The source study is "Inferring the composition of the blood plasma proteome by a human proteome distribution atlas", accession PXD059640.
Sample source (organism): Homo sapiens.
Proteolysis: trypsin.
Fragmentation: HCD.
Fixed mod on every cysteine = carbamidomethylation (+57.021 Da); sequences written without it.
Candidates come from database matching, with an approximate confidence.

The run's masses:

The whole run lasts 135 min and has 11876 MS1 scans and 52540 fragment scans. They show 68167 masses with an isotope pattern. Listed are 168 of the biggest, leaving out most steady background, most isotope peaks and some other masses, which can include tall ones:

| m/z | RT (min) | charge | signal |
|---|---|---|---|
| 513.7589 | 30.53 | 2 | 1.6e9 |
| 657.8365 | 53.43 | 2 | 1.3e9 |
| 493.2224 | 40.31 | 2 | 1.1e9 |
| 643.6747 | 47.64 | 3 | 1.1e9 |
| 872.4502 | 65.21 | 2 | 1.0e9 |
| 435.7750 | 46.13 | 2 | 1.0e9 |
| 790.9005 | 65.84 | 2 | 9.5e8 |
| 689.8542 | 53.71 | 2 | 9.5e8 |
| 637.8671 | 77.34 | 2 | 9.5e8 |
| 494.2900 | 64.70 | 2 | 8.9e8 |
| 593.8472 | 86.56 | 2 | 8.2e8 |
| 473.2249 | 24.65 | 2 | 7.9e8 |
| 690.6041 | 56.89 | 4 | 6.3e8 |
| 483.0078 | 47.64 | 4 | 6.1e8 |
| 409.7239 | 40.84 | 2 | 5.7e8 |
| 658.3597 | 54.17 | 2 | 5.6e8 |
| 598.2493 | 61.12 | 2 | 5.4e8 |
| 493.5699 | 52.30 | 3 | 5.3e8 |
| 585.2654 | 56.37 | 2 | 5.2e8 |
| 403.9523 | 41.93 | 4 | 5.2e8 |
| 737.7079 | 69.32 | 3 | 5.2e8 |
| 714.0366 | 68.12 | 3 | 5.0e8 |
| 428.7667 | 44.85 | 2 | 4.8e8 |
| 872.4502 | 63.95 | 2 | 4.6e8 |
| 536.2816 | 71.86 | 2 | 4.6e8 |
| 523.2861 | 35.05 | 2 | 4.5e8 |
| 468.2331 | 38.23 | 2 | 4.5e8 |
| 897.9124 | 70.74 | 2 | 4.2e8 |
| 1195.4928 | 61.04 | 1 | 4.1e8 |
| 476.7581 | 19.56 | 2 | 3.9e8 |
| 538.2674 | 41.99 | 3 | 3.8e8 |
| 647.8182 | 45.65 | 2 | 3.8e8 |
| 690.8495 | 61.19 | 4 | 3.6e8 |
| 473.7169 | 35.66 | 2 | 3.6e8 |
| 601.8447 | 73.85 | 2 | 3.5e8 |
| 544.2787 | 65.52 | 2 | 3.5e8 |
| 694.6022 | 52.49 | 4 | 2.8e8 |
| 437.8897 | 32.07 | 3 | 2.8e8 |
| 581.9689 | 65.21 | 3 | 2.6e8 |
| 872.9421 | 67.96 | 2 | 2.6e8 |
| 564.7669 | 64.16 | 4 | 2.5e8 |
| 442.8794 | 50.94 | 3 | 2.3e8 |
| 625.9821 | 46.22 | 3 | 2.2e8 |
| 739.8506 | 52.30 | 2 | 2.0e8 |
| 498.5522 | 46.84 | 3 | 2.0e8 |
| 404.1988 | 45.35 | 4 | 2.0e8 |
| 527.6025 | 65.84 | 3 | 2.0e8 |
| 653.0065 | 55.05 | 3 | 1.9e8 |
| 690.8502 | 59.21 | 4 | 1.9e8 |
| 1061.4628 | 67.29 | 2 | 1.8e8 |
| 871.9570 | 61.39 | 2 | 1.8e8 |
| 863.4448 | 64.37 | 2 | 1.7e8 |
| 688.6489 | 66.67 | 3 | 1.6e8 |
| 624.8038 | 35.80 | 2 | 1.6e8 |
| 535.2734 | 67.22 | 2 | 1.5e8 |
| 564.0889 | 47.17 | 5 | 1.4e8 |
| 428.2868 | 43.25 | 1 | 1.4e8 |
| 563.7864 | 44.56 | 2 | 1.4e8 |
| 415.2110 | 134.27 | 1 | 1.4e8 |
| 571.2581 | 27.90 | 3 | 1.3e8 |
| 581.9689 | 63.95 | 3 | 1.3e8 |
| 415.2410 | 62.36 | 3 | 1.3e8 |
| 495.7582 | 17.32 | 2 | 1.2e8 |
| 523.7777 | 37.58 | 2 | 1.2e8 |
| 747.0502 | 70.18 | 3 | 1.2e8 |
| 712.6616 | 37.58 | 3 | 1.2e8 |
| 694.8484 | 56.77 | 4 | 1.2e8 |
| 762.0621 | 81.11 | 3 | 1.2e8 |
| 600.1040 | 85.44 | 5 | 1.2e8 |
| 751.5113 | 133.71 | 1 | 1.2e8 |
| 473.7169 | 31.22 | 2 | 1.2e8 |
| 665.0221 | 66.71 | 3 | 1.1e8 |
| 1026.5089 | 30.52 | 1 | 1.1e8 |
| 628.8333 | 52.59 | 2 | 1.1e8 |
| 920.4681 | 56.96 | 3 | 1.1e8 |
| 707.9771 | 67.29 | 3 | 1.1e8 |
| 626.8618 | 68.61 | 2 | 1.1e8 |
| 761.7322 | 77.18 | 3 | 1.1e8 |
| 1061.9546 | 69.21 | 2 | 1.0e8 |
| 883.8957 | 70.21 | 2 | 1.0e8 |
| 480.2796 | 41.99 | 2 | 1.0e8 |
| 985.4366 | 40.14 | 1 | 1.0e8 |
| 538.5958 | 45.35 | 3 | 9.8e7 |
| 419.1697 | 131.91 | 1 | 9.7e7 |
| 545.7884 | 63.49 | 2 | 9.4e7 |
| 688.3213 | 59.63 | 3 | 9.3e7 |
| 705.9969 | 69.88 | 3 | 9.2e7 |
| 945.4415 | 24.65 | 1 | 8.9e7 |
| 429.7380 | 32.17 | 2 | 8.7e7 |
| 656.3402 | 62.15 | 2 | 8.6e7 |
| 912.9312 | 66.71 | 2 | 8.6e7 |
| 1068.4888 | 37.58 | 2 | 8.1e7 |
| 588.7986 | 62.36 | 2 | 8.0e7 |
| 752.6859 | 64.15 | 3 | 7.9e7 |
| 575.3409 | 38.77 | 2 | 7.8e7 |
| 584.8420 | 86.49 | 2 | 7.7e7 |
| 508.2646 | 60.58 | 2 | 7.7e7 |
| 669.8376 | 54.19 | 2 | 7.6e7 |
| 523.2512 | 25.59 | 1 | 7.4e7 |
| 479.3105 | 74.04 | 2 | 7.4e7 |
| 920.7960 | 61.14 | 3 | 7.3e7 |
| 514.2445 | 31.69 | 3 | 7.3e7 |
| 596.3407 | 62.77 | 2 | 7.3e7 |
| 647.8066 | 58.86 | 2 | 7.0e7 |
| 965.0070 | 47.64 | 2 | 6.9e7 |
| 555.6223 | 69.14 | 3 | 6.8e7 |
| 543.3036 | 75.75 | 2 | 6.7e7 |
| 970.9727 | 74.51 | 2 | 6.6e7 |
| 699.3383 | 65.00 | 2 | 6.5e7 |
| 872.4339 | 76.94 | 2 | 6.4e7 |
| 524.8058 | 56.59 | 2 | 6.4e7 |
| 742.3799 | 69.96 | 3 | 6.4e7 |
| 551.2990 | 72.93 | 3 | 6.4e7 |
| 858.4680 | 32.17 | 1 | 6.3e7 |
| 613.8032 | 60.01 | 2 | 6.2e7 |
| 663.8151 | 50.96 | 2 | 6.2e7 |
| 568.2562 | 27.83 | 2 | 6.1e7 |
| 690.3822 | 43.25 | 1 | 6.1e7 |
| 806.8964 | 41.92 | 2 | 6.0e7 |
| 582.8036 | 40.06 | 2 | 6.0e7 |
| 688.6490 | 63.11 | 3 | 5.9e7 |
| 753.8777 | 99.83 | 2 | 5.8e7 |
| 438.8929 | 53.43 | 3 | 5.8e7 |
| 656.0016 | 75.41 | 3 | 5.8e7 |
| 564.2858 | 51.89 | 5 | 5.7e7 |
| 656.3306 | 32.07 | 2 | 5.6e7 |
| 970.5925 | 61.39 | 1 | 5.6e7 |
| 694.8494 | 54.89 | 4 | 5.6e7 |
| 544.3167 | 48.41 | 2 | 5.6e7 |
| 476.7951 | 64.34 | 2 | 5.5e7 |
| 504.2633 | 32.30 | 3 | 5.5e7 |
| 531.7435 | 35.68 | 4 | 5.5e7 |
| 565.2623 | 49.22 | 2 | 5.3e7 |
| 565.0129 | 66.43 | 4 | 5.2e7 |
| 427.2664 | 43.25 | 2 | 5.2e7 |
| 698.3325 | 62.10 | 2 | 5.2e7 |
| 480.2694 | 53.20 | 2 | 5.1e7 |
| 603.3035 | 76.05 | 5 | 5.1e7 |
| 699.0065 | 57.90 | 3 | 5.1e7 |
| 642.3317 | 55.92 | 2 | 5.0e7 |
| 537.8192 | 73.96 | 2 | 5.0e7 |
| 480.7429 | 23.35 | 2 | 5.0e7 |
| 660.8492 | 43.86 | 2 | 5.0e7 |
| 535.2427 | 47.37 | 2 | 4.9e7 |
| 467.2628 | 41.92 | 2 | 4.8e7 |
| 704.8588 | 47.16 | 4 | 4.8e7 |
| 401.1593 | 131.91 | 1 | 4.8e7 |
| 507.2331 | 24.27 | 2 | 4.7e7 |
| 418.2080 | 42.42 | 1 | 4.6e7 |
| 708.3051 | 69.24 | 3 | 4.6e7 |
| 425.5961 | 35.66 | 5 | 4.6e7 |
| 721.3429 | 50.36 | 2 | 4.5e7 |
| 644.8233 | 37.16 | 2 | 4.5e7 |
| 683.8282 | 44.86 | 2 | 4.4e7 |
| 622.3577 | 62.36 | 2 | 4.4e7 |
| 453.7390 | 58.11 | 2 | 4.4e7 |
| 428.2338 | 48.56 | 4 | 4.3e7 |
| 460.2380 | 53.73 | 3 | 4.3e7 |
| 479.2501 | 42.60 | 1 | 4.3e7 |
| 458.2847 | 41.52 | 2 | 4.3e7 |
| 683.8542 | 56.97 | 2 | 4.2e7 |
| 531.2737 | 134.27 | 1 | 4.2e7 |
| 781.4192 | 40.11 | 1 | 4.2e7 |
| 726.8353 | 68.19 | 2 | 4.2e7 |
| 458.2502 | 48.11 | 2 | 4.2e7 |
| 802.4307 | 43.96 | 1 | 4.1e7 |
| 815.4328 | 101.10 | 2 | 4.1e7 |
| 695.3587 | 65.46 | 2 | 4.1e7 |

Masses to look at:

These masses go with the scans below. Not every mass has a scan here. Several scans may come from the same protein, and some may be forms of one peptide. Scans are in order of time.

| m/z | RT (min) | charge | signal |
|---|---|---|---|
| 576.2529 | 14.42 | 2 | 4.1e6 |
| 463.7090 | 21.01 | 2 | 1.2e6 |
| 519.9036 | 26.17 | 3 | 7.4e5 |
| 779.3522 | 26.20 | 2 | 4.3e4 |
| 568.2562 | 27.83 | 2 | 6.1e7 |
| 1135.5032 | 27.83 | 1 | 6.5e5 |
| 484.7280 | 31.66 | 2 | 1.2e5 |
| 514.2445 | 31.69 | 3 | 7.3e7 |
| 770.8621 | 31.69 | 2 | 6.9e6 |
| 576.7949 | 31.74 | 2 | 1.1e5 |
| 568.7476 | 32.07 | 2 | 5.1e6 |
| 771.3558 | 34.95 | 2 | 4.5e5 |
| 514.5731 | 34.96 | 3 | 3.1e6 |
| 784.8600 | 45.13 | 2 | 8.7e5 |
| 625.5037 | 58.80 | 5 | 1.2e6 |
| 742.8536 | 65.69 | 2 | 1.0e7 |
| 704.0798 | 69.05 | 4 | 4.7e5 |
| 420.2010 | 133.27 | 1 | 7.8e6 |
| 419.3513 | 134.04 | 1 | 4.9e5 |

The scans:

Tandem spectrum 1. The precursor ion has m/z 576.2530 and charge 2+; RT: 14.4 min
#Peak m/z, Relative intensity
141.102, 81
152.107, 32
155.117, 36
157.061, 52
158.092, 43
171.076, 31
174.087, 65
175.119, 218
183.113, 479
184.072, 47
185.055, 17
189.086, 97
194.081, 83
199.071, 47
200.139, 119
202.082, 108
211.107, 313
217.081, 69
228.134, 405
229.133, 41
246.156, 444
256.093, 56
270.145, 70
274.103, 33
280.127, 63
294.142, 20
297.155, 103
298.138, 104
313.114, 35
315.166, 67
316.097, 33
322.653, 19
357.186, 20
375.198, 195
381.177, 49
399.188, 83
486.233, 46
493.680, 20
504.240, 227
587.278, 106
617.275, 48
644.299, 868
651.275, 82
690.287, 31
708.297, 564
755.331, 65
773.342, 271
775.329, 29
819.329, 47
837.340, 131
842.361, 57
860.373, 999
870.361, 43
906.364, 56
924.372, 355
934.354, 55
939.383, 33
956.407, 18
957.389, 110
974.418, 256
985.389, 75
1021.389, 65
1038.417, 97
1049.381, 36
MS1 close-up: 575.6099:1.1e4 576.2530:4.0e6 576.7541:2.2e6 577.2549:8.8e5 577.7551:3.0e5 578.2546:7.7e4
Interpreted peaks:
y1: 175.119
y2: 246.156
y3: 375.198
y4: 504.240
y5: 651.275
y6: 708.297
y7: 837.340
y8: 924.372
y9: 1038.417
b2: 228.134
b3: 315.166
y1-NH3: 158.092
y3-H2O: 357.186
y4-H2O: 486.233
y5-CH4SO: 587.278
y6-CH4SO: 644.299
y6-H2O: 690.287
y7-CH4SO: 773.342
y7-H2O: 819.329
y8-CH4SO: 860.373
y9-CH4SO: 974.418
y9-NH3: 1021.389
b2-NH3: 211.107
b3-H2O: 297.155
b3-NH3: 298.138
a2: 200.139
int(NS-CO): 174.087
int(NS-H2O): 184.072
int(SE-CO): 189.086
int(SE-H2O): 199.071
int(NS): 202.082
int(SE): 217.081
int(SEG-H2O): 256.093
int(SEG): 274.103
Best candidate: LNSEGM[+15.9949]EEAR
Assignment confidence: 99%
From: Bisphosphoglycerate mutase (BPGM, P07738)

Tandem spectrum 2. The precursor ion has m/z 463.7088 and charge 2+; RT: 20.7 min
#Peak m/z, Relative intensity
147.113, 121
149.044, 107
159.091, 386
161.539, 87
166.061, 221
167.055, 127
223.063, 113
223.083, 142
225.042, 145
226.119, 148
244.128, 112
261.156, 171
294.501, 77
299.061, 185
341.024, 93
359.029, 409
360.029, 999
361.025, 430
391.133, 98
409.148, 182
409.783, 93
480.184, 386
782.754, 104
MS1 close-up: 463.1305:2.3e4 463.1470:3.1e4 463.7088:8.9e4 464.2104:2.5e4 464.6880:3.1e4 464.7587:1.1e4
Interpreted peaks:
y1: 147.113
y2: 261.156
b1: 166.061
b2: 223.083
b4: 409.148
b5: 480.184
y2-NH3: 244.128
b4-H2O: 391.133
immonium W: 159.091
Best candidate: [+27.9949]-HGEGAWNK
Assignment confidence: 90%
From: Bisphosphoglycerate mutase (BPGM, P07738)

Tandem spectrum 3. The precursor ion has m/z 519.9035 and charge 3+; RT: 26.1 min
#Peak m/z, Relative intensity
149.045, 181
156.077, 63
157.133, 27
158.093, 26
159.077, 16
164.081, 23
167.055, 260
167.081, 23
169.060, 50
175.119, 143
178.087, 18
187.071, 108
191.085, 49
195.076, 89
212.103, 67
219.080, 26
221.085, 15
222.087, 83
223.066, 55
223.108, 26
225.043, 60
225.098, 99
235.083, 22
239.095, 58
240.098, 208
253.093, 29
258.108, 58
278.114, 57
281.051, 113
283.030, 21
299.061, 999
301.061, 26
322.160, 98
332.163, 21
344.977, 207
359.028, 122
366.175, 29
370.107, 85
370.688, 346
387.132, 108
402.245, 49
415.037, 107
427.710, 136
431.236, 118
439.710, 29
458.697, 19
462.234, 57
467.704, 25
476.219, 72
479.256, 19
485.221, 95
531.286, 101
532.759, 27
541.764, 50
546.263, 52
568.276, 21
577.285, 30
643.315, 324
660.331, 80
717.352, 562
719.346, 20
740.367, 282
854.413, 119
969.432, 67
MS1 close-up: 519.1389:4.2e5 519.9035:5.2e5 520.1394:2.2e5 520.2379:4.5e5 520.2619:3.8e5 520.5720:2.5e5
Interpreted peaks:
y1: 175.119
y3: 402.245
y4: 531.286
y5: 660.331
y6: 717.352
y7: 854.413
y7^2: 427.710
y8: 969.432
y8^2: 485.221
y9^2: 541.764
y10^2: 577.285
b2: 258.108
y1-NH3: 158.093
y5-NH3^2: 322.160
y8-H2O^2: 476.219
y9-H2O^2: 532.759
y10-H2O^2: 568.276
b2-H2O: 240.098
b3-H2O: 387.132
int(M[+15.9949]AL): 332.163
int(LN[+0.9840]H): 366.175
Best candidate: EQM[+15.9949]ALN[+0.9840]HGEEQVR
Assignment confidence: 99%
From: Bisphosphoglycerate mutase (BPGM, P07738)

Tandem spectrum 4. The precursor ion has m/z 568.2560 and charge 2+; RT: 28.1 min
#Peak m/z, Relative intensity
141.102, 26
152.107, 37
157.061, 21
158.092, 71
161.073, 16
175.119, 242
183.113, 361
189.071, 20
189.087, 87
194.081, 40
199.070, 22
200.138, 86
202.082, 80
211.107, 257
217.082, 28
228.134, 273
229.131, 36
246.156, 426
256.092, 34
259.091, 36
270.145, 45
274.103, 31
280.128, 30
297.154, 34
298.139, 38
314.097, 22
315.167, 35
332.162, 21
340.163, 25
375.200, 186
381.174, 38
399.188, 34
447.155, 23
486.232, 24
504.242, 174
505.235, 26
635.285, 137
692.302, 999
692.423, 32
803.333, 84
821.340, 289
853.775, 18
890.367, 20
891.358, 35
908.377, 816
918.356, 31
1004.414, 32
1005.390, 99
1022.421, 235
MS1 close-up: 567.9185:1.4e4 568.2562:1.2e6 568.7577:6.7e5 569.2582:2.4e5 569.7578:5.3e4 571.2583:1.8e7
Against scan 1, the neutral mass is about 15.99 Da lighter. Recurring here: that scan's b2, b3, y1, y2, y3 and y4. Shifted by that mass: that scan's y5 to 635.285, y6 to 692.302, y7 to 821.340, y8 to 908.377, y9 to 1022.421.
Interpreted peaks:
y1: 175.119
y2: 246.156
y3: 375.200
y4: 504.242
y5: 635.285
y6: 692.302
y7: 821.340
y8: 908.377
y9: 1022.421
b2: 228.134
b3: 315.167
y1-NH3: 158.092
y2-NH3: 229.131
y4-H2O: 486.232
y7-H2O: 803.333
y8-NH3: 891.358
y9-H2O: 1004.414
y9-NH3: 1005.390
b2-NH3: 211.107
b3-H2O: 297.154
b3-NH3: 298.139
a2: 200.138
int(GM-CO): 161.073
int(GM): 189.071
int(SE-CO): 189.087
int(SE-H2O): 199.070
int(NS): 202.082
int(SE): 217.082
int(SEG-H2O): 256.092
int(EE): 259.091
int(SEG): 274.103
int(EGME): 447.155
Best candidate: LNSEGMEEAR
Assignment confidence: 99%
From: Bisphosphoglycerate mutase (BPGM, P07738)

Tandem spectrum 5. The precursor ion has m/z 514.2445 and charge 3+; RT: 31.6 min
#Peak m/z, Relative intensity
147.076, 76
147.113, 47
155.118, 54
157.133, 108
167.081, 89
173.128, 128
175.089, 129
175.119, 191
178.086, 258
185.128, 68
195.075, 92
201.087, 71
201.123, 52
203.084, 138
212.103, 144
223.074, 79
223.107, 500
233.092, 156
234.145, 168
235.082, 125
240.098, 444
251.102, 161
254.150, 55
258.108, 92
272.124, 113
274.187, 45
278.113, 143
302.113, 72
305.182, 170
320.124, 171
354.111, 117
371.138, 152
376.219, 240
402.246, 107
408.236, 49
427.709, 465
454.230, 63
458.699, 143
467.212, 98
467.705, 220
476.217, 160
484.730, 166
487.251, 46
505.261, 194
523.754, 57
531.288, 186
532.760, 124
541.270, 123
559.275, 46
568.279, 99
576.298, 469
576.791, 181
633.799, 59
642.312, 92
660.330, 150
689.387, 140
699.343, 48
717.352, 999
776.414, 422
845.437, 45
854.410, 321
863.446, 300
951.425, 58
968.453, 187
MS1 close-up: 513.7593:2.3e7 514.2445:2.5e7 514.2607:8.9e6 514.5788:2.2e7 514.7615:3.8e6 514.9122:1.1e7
Against scan 3, the neutral mass is about 16.98 Da lighter. The peaks in common include scan 3's b2, y1, y3, y4, y5, y6, y7 and y7^2.
Interpreted peaks:
y1: 175.119
y2: 274.187
y3: 402.246
y4: 531.288
y5: 660.330
y6: 717.352
y7: 854.410
y7^2: 427.709
y8: 968.453
y8^2: 484.730
y9^2: 541.270
y10^2: 576.791
y11^2: 642.312
b2: 258.108
y6-H2O: 699.343
y8-NH3: 951.425
y8-NH3^2: 476.217
y9-NH3^2: 532.760
y10-NH3^2: 568.279
y11-NH3^2: 633.799
b2-H2O: 240.098
b3-H2O: 371.138
int(AL-CO): 157.133
int(MA-CO): 175.089
int(AL): 185.128
int(MA): 203.084
Best candidate: EQMALNHGEEQVR
Assignment confidence: 99%
From: Bisphosphoglycerate mutase (BPGM, P07738)
Another precursor seems to contribute: YSSLAEAASK/2 at m/z 513.76, with y1 147.113, y2 234.145, b2 251.102, y3 305.182, y4 376.219, y5 505.261, y6 576.298, y8 776.414, y9 863.446

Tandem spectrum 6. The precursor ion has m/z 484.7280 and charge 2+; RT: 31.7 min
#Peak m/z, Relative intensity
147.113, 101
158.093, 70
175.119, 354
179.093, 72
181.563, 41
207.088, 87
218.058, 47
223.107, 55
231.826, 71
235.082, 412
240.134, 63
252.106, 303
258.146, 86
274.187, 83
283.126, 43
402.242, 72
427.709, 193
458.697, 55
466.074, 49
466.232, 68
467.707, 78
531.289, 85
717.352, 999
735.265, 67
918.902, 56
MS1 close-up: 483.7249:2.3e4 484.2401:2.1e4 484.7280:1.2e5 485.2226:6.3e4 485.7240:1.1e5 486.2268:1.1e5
Against scan 5, the neutral mass is about 572.27 Da lighter. The peaks in common include that scan's y1, y2, y3, y4, y6 and y7^2.
Interpreted peaks:
y1: 175.119
y2: 274.187
y3: 402.242
y4: 531.289
y6: 717.352
y7^2: 427.709
b2: 252.106
y1-NH3: 158.093
b2-NH3: 235.082
Best candidate: NHGEEQVR
Assignment confidence: 90%
From: Bisphosphoglycerate mutase (BPGM, P07738)

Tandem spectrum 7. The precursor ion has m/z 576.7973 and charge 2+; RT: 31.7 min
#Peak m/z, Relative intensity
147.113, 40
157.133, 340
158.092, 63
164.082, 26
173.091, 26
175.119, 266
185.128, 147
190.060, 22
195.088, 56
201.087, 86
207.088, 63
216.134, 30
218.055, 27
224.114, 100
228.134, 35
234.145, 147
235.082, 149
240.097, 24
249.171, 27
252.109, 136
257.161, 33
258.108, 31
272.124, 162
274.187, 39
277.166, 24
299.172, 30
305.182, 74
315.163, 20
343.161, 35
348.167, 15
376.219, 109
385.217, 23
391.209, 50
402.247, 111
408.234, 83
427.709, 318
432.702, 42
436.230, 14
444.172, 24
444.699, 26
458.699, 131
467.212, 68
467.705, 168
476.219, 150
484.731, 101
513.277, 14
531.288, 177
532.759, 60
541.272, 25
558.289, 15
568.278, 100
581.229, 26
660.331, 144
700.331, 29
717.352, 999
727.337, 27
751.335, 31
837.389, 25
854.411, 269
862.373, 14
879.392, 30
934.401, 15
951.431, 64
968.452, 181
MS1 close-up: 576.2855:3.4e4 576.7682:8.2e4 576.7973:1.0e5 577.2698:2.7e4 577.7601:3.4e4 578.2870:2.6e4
Relative to scan 6, the neutral mass is about 184.14 Da heavier. Shared peaks include that scan's y1, y2, y3, y4, y6 and y7^2.
Interpreted peaks:
y1: 175.119
y2: 274.187
y3: 402.247
y4: 531.288
y5: 660.331
y6: 717.352
y7: 854.411
y7^2: 427.709
y8: 968.452
y8^2: 484.731
y9^2: 541.272
b2: 185.128
b3: 299.172
b4: 436.230
b7: 751.335
b8: 879.392
y1-NH3: 158.092
y2-NH3: 257.161
y3-NH3: 385.217
y4-H2O: 513.277
y6-NH3: 700.331
y7-NH3: 837.389
y8-NH3: 951.431
y9-NH3^2: 532.759
b8-NH3: 862.373
a2: 157.133
a4: 408.234
precursor-NH3^2: 568.278
int(HG): 195.088
int(NH-CO): 224.114
int(LN): 228.134
int(EQ-H2O): 240.097
int(NH): 252.109
int(EQ): 258.108
int(GEEQ): 444.172
Best candidate: ALNHGEEQVR
Assignment confidence: 90%
From: Bisphosphoglycerate mutase (BPGM, P07738)

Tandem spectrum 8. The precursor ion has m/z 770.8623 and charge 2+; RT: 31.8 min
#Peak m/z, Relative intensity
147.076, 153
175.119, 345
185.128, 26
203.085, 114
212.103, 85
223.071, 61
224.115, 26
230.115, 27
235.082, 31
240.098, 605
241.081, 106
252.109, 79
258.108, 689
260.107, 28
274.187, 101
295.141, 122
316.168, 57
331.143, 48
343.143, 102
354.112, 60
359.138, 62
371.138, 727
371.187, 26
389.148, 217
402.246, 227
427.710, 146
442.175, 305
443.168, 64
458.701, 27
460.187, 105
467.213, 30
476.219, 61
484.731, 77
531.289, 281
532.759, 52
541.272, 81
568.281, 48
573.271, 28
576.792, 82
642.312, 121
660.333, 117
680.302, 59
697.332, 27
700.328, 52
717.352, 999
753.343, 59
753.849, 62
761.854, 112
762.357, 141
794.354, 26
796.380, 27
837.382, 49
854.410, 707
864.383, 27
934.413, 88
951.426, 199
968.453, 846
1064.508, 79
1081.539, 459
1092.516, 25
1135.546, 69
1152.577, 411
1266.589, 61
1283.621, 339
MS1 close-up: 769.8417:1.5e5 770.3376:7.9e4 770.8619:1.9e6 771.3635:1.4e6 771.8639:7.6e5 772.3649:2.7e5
Same neutral mass as scan 5, at another charge and at about the same time. Shared peaks include that scan's y6, y7, y7^2, y8, y8^2, y9^2, y10^2 and y11^2.
Interpreted peaks:
y1: 175.119
y2: 274.187
y3: 402.246
y4: 531.289
y5: 660.333
y6: 717.352
y7: 854.410
y7^2: 427.710
y8: 968.453
y8^2: 484.731
y9: 1081.539
y9^2: 541.272
y10: 1152.577
y10^2: 576.792
y11: 1283.621
y11^2: 642.312
b2: 258.108
b3: 389.148
b4: 460.187
b5: 573.271
y6-NH3: 700.328
y7-NH3: 837.382
y8-NH3: 951.426
y8-NH3^2: 476.219
y9-NH3: 1064.508
y9-NH3^2: 532.759
y10-NH3: 1135.546
y10-NH3^2: 568.281
y11-NH3: 1266.589
y12-H2O^2: 697.332
b2-H2O: 240.098
b2-NH3: 241.081
b3-H2O: 371.138
b4-H2O: 442.175
a2: 230.115
precursor-H2O^2: 761.854
int(AL): 185.128
int(MA): 203.085
int(NH-CO): 224.115
int(NH): 252.109
int(QM): 260.107
int(MAL): 316.168
int(QMA): 331.143
precursor-H2O^2 M+1: 762.357
Best candidate: EQMALNHGEEQVR
Assignment confidence: 99%
From: Bisphosphoglycerate mutase (BPGM, P07738)

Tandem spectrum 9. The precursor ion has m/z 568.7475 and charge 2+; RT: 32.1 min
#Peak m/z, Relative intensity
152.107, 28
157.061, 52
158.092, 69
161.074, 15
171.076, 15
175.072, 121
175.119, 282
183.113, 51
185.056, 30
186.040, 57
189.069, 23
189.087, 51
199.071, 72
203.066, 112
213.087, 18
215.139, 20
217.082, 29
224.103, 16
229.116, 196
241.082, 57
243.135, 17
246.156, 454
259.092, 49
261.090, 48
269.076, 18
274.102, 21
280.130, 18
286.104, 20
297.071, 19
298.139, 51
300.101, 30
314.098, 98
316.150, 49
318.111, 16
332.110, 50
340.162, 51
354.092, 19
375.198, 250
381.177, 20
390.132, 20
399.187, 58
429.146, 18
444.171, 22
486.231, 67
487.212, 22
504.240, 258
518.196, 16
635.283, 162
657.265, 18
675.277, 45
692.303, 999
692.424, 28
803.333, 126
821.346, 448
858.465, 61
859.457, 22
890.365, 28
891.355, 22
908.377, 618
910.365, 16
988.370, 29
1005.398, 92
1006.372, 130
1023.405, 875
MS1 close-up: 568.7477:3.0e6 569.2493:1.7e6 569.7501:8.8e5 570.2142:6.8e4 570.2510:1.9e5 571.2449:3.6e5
Against scan 4, the neutral mass is about 0.98 Da heavier. Shared peaks include that scan's y1, y2, y3, y4, y5, y6, y7 and y8. Shifted by that mass: scan 4's b2 to 229.116, b3 to 316.150, y9 to 1023.405.
Interpreted peaks:
y1: 175.119
y2: 246.156
y3: 375.198
y4: 504.240
y5: 635.283
y6: 692.303
y7: 821.346
y8: 908.377
y9: 1023.405
b2: 229.116
b3: 316.150
y1-NH3: 158.092
y4-H2O: 486.231
y4-NH3: 487.212
y6-NH3: 675.277
y7-H2O: 803.333
y8-H2O: 890.365
y9-H2O: 1005.398
y9-NH3: 1006.372
b3-H2O: 298.139
int(GM-CO): 161.074
int(N[+0.9840]S-CO): 175.072
int(N[+0.9840]S-H2O): 185.056
int(GM): 189.069
int(SE-CO): 189.087
int(SE-H2O): 199.071
int(N[+0.9840]S): 203.066
int(SE): 217.082
int(EE-H2O): 241.082
int(EE): 259.092
int(ME): 261.090
int(SEG): 274.102
int(EGM-H2O): 300.101
int(N[+0.9840]SE-H2O): 314.098
int(EGM): 318.111
int(N[+0.9840]SE): 332.110
int(MEE): 390.132
Best candidate: LN[+0.9840]SEGMEEAR
Assignment confidence: 99%
From: Bisphosphoglycerate mutase (BPGM, P07738)

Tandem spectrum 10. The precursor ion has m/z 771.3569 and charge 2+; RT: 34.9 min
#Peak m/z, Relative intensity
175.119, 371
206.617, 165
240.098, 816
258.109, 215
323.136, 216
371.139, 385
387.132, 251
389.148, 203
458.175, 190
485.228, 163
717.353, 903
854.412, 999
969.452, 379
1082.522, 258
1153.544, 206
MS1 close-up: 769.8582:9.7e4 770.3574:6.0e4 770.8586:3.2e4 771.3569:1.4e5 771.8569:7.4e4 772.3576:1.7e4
Compared with scan 5, this peptide measures about 0.99 Da heavier. Recurring here: scan 5's b2, y1, y6 and y7. Shifted by that mass, divided by the ion's charge: that scan's y8 to 969.452, y8^2 to 485.228.
Interpreted peaks:
y1: 175.119
y6: 717.353
y7: 854.412
y8: 969.452
y8^2: 485.228
y9: 1082.522
b2: 258.109
b3: 389.148
b2-H2O: 240.098
b3-H2O: 371.139
Best candidate: EQMALN[+0.9840]HGEEQVR
Assignment confidence: 99%
From: Bisphosphoglycerate mutase (BPGM, P07738)

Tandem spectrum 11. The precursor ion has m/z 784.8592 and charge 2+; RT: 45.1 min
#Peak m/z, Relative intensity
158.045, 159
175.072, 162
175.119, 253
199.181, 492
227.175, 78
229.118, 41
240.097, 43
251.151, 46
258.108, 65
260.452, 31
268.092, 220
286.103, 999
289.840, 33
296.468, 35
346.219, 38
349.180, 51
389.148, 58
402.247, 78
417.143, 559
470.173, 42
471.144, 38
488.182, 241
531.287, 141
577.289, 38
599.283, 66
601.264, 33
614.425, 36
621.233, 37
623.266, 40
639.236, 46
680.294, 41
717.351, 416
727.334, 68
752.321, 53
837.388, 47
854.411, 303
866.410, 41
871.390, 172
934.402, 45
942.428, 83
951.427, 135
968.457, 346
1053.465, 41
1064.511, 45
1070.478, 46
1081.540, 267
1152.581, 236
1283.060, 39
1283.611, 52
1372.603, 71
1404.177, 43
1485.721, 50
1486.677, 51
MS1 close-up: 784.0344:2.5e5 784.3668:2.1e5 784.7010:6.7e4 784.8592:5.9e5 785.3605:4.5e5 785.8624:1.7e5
Relative to scan 5, this peptide measures about 27.99 Da heavier. Shared peaks include scan 5's y1, y3, y4, y6, y7 and y8. Moved by the same mass: scan 5's b2 to 286.103.
Interpreted peaks:
y1: 175.119
y3: 402.247
y4: 531.287
y6: 717.351
y7: 854.411
y8: 968.457
y9: 1081.540
y10: 1152.581
y11: 1283.611
b1: 158.045
b2: 286.103
b3: 417.143
b4: 488.182
b5: 601.264
y7-NH3: 837.388
y8-NH3: 951.427
y9-NH3: 1064.511
b2-H2O: 268.092
b4-H2O: 470.173
a2: 258.108
a3: 389.148
Best candidate: [+27.9949]-EQMALNHGEEQVR
Assignment confidence: 90%
From: Bisphosphoglycerate mutase (BPGM, P07738)

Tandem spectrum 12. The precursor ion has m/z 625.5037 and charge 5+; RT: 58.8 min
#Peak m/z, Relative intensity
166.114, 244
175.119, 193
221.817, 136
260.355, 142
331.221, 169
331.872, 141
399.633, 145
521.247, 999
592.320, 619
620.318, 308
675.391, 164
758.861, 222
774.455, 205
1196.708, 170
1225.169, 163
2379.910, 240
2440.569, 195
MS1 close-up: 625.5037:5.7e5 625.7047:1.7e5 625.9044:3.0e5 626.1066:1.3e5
Interpreted peaks:
y1: 175.119
y2: 331.221
y2^2: 166.114
y11^2: 758.861
b4: 521.247
b5: 620.318
a5: 592.320
Best candidate: RSYNVTPPPIEESHPYYQEIYNDRR
Assignment confidence: 60%
From: Bisphosphoglycerate mutase (BPGM, P07738), if the peptide is right

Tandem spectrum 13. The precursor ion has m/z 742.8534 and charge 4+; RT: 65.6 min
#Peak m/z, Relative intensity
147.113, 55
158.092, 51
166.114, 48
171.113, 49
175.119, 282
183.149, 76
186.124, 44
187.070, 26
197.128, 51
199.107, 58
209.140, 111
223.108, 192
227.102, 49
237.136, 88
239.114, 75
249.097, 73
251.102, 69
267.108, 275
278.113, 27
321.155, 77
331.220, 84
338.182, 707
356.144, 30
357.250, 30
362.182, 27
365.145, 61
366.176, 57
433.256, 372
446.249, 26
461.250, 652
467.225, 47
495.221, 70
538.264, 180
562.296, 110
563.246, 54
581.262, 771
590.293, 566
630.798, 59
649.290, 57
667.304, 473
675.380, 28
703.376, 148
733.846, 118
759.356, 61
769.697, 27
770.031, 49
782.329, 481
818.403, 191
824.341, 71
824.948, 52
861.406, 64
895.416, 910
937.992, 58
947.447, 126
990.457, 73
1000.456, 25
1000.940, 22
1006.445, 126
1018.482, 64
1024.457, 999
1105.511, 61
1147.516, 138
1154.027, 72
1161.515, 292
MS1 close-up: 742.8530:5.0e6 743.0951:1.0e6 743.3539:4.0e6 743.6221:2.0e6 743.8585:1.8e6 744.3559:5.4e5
Interpreted peaks:
y1: 175.119
y2: 331.220
y2^2: 166.114
y3: 446.249
y5^2: 362.182
b2: 251.102
b3: 365.145
y1-NH3: 158.092
y8-H2O^2: 538.264
a2: 223.108
Best candidate: SYNVTPPPIEESHPYYQEIYNDRR picked at isotope +1
Assignment confidence: 30%
Next best: SYNVTPPPIEESHPYYQEIYN[+0.9840]DRR (prob. 15%); SYNVTPPPIEESHPYYQ[+0.9840]EIYNDRR (prob. 10%)
From: Bisphosphoglycerate mutase (BPGM, P07738), if the peptide is right

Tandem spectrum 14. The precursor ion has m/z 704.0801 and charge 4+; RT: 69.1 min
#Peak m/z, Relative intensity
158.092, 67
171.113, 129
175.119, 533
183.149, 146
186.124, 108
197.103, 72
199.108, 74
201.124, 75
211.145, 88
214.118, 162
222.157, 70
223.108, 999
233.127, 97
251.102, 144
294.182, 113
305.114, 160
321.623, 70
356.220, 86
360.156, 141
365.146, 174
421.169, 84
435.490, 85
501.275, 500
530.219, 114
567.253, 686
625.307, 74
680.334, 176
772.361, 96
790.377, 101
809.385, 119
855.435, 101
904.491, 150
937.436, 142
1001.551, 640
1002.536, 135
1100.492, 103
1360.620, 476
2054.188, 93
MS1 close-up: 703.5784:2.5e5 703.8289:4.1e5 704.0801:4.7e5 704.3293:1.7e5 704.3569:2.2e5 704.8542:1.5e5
Interpreted peaks:
y1: 175.119
y4: 567.253
y5: 680.334
y6: 809.385
y7: 937.436
y8: 1100.492
y10: 1360.620
b2: 251.102
b3: 365.146
y1-NH3: 158.092
a2: 223.108
int(TP-CO): 171.113
int(PI-CO): 183.149
int(NV-CO): 186.124
int(TP): 199.108
int(VT): 201.124
int(PI): 211.145
int(NV): 214.118
int(YQE): 421.169
Best candidate: SYNVTPPPIEESHPYYQEIYNDR picked at isotope +2
Assignment confidence: 90%
From: Bisphosphoglycerate mutase (BPGM, P07738)

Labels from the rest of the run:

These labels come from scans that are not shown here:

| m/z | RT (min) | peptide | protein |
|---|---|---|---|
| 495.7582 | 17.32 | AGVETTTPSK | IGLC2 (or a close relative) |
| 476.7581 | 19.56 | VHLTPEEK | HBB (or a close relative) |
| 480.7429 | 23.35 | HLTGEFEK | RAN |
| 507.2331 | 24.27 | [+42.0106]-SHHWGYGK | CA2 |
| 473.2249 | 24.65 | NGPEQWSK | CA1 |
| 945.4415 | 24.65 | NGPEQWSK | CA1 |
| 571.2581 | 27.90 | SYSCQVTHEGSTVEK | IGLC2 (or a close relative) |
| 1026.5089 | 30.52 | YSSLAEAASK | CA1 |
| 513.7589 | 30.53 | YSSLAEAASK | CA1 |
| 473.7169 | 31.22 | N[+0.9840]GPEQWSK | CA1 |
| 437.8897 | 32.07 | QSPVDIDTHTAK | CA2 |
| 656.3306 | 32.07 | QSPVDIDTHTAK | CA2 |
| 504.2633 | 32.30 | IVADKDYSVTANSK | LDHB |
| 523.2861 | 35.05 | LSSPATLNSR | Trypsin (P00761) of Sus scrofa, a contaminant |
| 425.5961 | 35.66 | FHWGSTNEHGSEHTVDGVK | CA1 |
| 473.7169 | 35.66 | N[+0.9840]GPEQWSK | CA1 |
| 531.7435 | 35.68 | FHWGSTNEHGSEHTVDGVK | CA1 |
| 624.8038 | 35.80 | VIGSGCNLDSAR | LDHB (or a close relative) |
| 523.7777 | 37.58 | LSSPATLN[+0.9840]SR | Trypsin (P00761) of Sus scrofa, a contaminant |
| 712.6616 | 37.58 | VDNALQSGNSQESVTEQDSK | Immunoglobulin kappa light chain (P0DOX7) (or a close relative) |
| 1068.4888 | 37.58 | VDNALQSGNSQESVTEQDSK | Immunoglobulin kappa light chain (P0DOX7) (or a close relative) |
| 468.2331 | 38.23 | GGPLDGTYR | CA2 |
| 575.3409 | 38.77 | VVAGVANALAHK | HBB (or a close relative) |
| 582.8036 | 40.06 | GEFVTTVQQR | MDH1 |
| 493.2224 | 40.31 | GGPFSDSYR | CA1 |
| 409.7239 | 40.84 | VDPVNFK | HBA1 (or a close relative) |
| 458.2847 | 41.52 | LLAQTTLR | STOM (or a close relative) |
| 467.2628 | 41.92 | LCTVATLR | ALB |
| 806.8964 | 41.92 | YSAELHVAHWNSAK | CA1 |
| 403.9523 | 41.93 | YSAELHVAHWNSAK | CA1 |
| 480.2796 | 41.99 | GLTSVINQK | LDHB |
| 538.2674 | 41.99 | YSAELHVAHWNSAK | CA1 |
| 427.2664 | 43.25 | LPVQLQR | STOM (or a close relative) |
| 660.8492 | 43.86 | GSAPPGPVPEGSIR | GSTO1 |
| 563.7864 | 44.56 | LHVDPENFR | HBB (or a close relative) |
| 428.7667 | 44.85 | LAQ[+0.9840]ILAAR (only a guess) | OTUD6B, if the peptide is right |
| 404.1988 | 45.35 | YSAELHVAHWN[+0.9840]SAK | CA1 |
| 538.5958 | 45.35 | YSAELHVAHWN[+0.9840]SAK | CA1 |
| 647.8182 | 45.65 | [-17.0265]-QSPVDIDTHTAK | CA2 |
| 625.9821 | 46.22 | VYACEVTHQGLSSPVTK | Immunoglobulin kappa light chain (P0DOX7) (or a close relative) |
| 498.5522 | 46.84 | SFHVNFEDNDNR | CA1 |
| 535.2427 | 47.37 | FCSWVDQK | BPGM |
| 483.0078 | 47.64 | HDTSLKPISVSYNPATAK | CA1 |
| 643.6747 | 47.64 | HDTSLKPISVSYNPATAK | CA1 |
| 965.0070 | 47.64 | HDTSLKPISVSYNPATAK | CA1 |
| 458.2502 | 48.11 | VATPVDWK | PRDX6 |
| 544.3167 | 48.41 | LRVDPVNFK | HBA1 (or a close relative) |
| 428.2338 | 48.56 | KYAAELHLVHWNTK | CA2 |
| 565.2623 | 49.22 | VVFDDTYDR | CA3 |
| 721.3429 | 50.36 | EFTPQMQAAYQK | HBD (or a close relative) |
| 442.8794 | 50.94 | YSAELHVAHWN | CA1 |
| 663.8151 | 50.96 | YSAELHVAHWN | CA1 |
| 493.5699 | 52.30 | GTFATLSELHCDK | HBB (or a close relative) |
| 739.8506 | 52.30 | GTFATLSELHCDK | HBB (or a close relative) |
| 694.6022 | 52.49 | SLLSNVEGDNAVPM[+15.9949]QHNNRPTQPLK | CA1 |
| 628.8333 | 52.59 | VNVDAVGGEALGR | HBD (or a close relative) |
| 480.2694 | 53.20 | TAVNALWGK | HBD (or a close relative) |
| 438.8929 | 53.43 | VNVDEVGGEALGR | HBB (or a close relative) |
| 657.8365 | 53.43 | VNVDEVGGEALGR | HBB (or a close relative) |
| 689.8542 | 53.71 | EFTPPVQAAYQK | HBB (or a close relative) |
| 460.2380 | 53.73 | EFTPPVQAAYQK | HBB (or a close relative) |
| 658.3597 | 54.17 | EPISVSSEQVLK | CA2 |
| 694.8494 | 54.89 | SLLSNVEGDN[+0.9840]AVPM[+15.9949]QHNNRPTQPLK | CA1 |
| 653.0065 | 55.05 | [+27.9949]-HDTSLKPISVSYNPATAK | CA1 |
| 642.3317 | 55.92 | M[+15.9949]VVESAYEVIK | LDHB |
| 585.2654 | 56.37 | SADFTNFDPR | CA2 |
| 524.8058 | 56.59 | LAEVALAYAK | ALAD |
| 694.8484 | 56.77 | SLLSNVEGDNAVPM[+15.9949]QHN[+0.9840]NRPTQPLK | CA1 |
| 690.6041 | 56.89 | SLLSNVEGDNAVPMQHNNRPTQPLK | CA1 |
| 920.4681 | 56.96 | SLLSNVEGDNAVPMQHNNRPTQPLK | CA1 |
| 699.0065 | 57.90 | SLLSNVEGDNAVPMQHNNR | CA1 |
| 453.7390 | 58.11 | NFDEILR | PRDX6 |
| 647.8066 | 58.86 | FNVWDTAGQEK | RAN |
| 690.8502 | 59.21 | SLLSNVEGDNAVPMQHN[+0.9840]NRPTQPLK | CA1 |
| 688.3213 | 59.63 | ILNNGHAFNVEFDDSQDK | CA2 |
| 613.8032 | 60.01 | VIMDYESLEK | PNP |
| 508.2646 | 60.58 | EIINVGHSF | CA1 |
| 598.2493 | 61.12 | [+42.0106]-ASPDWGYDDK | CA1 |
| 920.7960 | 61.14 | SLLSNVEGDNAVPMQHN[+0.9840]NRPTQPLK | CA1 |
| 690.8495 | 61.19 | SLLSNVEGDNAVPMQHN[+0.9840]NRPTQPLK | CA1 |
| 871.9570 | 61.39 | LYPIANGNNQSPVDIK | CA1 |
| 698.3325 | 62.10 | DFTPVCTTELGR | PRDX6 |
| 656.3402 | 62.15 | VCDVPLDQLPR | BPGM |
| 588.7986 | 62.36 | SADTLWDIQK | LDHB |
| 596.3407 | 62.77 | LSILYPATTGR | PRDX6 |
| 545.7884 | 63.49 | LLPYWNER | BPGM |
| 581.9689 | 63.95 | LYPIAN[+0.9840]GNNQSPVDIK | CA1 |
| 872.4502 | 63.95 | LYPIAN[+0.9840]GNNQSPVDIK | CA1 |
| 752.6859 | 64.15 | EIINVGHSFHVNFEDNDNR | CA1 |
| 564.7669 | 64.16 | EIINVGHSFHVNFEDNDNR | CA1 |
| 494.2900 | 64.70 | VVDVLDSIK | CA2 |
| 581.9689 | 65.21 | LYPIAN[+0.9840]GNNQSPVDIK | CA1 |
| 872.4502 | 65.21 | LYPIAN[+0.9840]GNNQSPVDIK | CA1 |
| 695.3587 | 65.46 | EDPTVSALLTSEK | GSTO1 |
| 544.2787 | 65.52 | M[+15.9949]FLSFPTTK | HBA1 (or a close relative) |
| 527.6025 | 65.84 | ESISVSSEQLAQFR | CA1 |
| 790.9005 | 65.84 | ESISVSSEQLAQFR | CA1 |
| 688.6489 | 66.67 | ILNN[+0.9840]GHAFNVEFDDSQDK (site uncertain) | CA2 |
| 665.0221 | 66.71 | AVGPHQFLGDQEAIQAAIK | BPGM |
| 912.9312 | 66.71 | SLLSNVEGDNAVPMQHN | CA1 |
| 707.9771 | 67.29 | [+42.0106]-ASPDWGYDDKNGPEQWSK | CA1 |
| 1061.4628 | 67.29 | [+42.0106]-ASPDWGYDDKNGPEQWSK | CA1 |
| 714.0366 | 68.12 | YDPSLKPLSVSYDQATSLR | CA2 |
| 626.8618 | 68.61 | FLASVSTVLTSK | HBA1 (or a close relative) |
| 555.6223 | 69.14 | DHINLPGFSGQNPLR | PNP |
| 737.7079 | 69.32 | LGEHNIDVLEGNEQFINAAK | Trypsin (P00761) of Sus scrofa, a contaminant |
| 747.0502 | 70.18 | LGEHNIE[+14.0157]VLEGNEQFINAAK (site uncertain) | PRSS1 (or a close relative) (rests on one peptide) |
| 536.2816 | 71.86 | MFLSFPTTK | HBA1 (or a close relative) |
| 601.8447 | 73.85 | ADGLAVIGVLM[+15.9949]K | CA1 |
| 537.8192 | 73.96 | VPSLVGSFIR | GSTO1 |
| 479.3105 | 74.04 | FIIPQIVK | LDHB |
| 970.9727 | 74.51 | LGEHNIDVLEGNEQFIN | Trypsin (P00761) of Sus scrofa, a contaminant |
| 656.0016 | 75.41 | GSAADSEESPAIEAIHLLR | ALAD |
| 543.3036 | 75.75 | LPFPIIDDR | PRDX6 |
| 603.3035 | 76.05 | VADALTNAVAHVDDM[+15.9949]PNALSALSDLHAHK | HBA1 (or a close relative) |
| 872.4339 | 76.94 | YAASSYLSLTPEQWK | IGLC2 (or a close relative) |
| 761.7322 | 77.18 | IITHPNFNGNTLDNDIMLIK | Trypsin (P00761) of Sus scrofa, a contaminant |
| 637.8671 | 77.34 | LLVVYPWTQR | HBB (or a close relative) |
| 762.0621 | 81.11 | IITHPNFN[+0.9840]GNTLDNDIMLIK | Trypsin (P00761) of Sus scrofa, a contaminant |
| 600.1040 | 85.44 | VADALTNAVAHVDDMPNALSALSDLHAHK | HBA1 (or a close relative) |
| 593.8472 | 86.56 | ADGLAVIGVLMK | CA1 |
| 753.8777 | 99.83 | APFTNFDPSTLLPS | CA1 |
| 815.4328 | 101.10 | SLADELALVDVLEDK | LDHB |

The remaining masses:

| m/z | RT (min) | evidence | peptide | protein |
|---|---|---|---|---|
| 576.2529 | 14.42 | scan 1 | LNSEGM[+15.9949]EEAR | BPGM |
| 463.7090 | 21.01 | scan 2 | [+27.9949]-HGEGAWNK | BPGM |
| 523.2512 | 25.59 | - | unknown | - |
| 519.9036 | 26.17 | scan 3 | EQM[+15.9949]ALN[+0.9840]HGEEQVR | BPGM |
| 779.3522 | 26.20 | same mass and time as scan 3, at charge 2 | EQM[+15.9949]ALN[+0.9840]HGEEQVR | BPGM |
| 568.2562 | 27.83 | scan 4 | LNSEGMEEAR | BPGM |
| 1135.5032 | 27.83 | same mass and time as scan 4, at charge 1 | LNSEGMEEAR | BPGM |
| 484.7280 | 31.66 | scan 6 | NHGEEQVR | BPGM |
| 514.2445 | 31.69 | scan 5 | EQMALNHGEEQVR | BPGM |
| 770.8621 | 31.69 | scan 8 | EQMALNHGEEQVR | BPGM |
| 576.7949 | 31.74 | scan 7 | ALNHGEEQVR | BPGM |
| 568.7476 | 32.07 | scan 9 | LN[+0.9840]SEGMEEAR | BPGM |
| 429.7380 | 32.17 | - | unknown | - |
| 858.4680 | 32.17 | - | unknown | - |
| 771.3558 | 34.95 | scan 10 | EQMALN[+0.9840]HGEEQVR | BPGM |
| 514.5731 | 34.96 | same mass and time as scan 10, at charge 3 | EQMALN[+0.9840]HGEEQVR | BPGM |
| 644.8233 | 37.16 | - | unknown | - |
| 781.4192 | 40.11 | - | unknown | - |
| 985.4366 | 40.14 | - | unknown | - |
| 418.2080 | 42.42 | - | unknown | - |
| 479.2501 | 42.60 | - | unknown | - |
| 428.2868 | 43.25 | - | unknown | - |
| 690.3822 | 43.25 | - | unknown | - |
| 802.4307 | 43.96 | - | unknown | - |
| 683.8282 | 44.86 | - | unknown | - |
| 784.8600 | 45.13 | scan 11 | [+27.9949]-EQMALNHGEEQVR | BPGM |
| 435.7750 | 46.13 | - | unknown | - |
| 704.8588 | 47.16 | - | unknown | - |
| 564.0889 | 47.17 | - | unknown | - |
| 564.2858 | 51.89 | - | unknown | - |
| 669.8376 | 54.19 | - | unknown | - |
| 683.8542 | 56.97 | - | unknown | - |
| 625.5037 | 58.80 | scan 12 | RSYNVTPPPIEESHPYYQEIYNDRR (uncertain) | BPGM, if the peptide is right |
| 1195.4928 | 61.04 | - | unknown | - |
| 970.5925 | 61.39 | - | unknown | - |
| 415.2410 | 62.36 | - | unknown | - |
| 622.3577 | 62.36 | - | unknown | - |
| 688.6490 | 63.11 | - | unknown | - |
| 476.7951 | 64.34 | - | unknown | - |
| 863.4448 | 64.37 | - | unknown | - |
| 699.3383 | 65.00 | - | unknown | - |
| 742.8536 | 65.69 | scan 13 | SYNVTPPPIEESHPYYQEIYNDRR picked at isotope +1 (only a guess) | BPGM, if the peptide is right |
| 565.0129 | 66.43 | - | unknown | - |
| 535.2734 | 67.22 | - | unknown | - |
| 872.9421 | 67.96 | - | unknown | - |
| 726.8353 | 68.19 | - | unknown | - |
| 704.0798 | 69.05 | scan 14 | SYNVTPPPIEESHPYYQEIYNDR picked at isotope +2 | BPGM |
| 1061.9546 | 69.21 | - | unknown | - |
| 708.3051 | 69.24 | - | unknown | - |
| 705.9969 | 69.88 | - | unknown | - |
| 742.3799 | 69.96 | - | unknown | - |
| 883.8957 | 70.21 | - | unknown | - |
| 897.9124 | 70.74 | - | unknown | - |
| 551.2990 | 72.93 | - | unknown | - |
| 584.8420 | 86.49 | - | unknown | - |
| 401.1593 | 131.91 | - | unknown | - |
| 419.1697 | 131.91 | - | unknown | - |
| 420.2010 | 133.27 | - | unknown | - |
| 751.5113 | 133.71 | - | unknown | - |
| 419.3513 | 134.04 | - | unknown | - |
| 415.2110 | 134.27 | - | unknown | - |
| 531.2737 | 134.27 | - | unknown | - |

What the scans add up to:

- Scans 1, 2, 3, 4, 5, 6, 7, 8, 9, 10, 11 and 14: 6 peptides of Bisphosphoglycerate mutase (BPGM, P07738). These scans cover residues 11-18, 30-39, 101-113 and 118-140 of its 259 residues. Scans 12 and 13 may belong here too.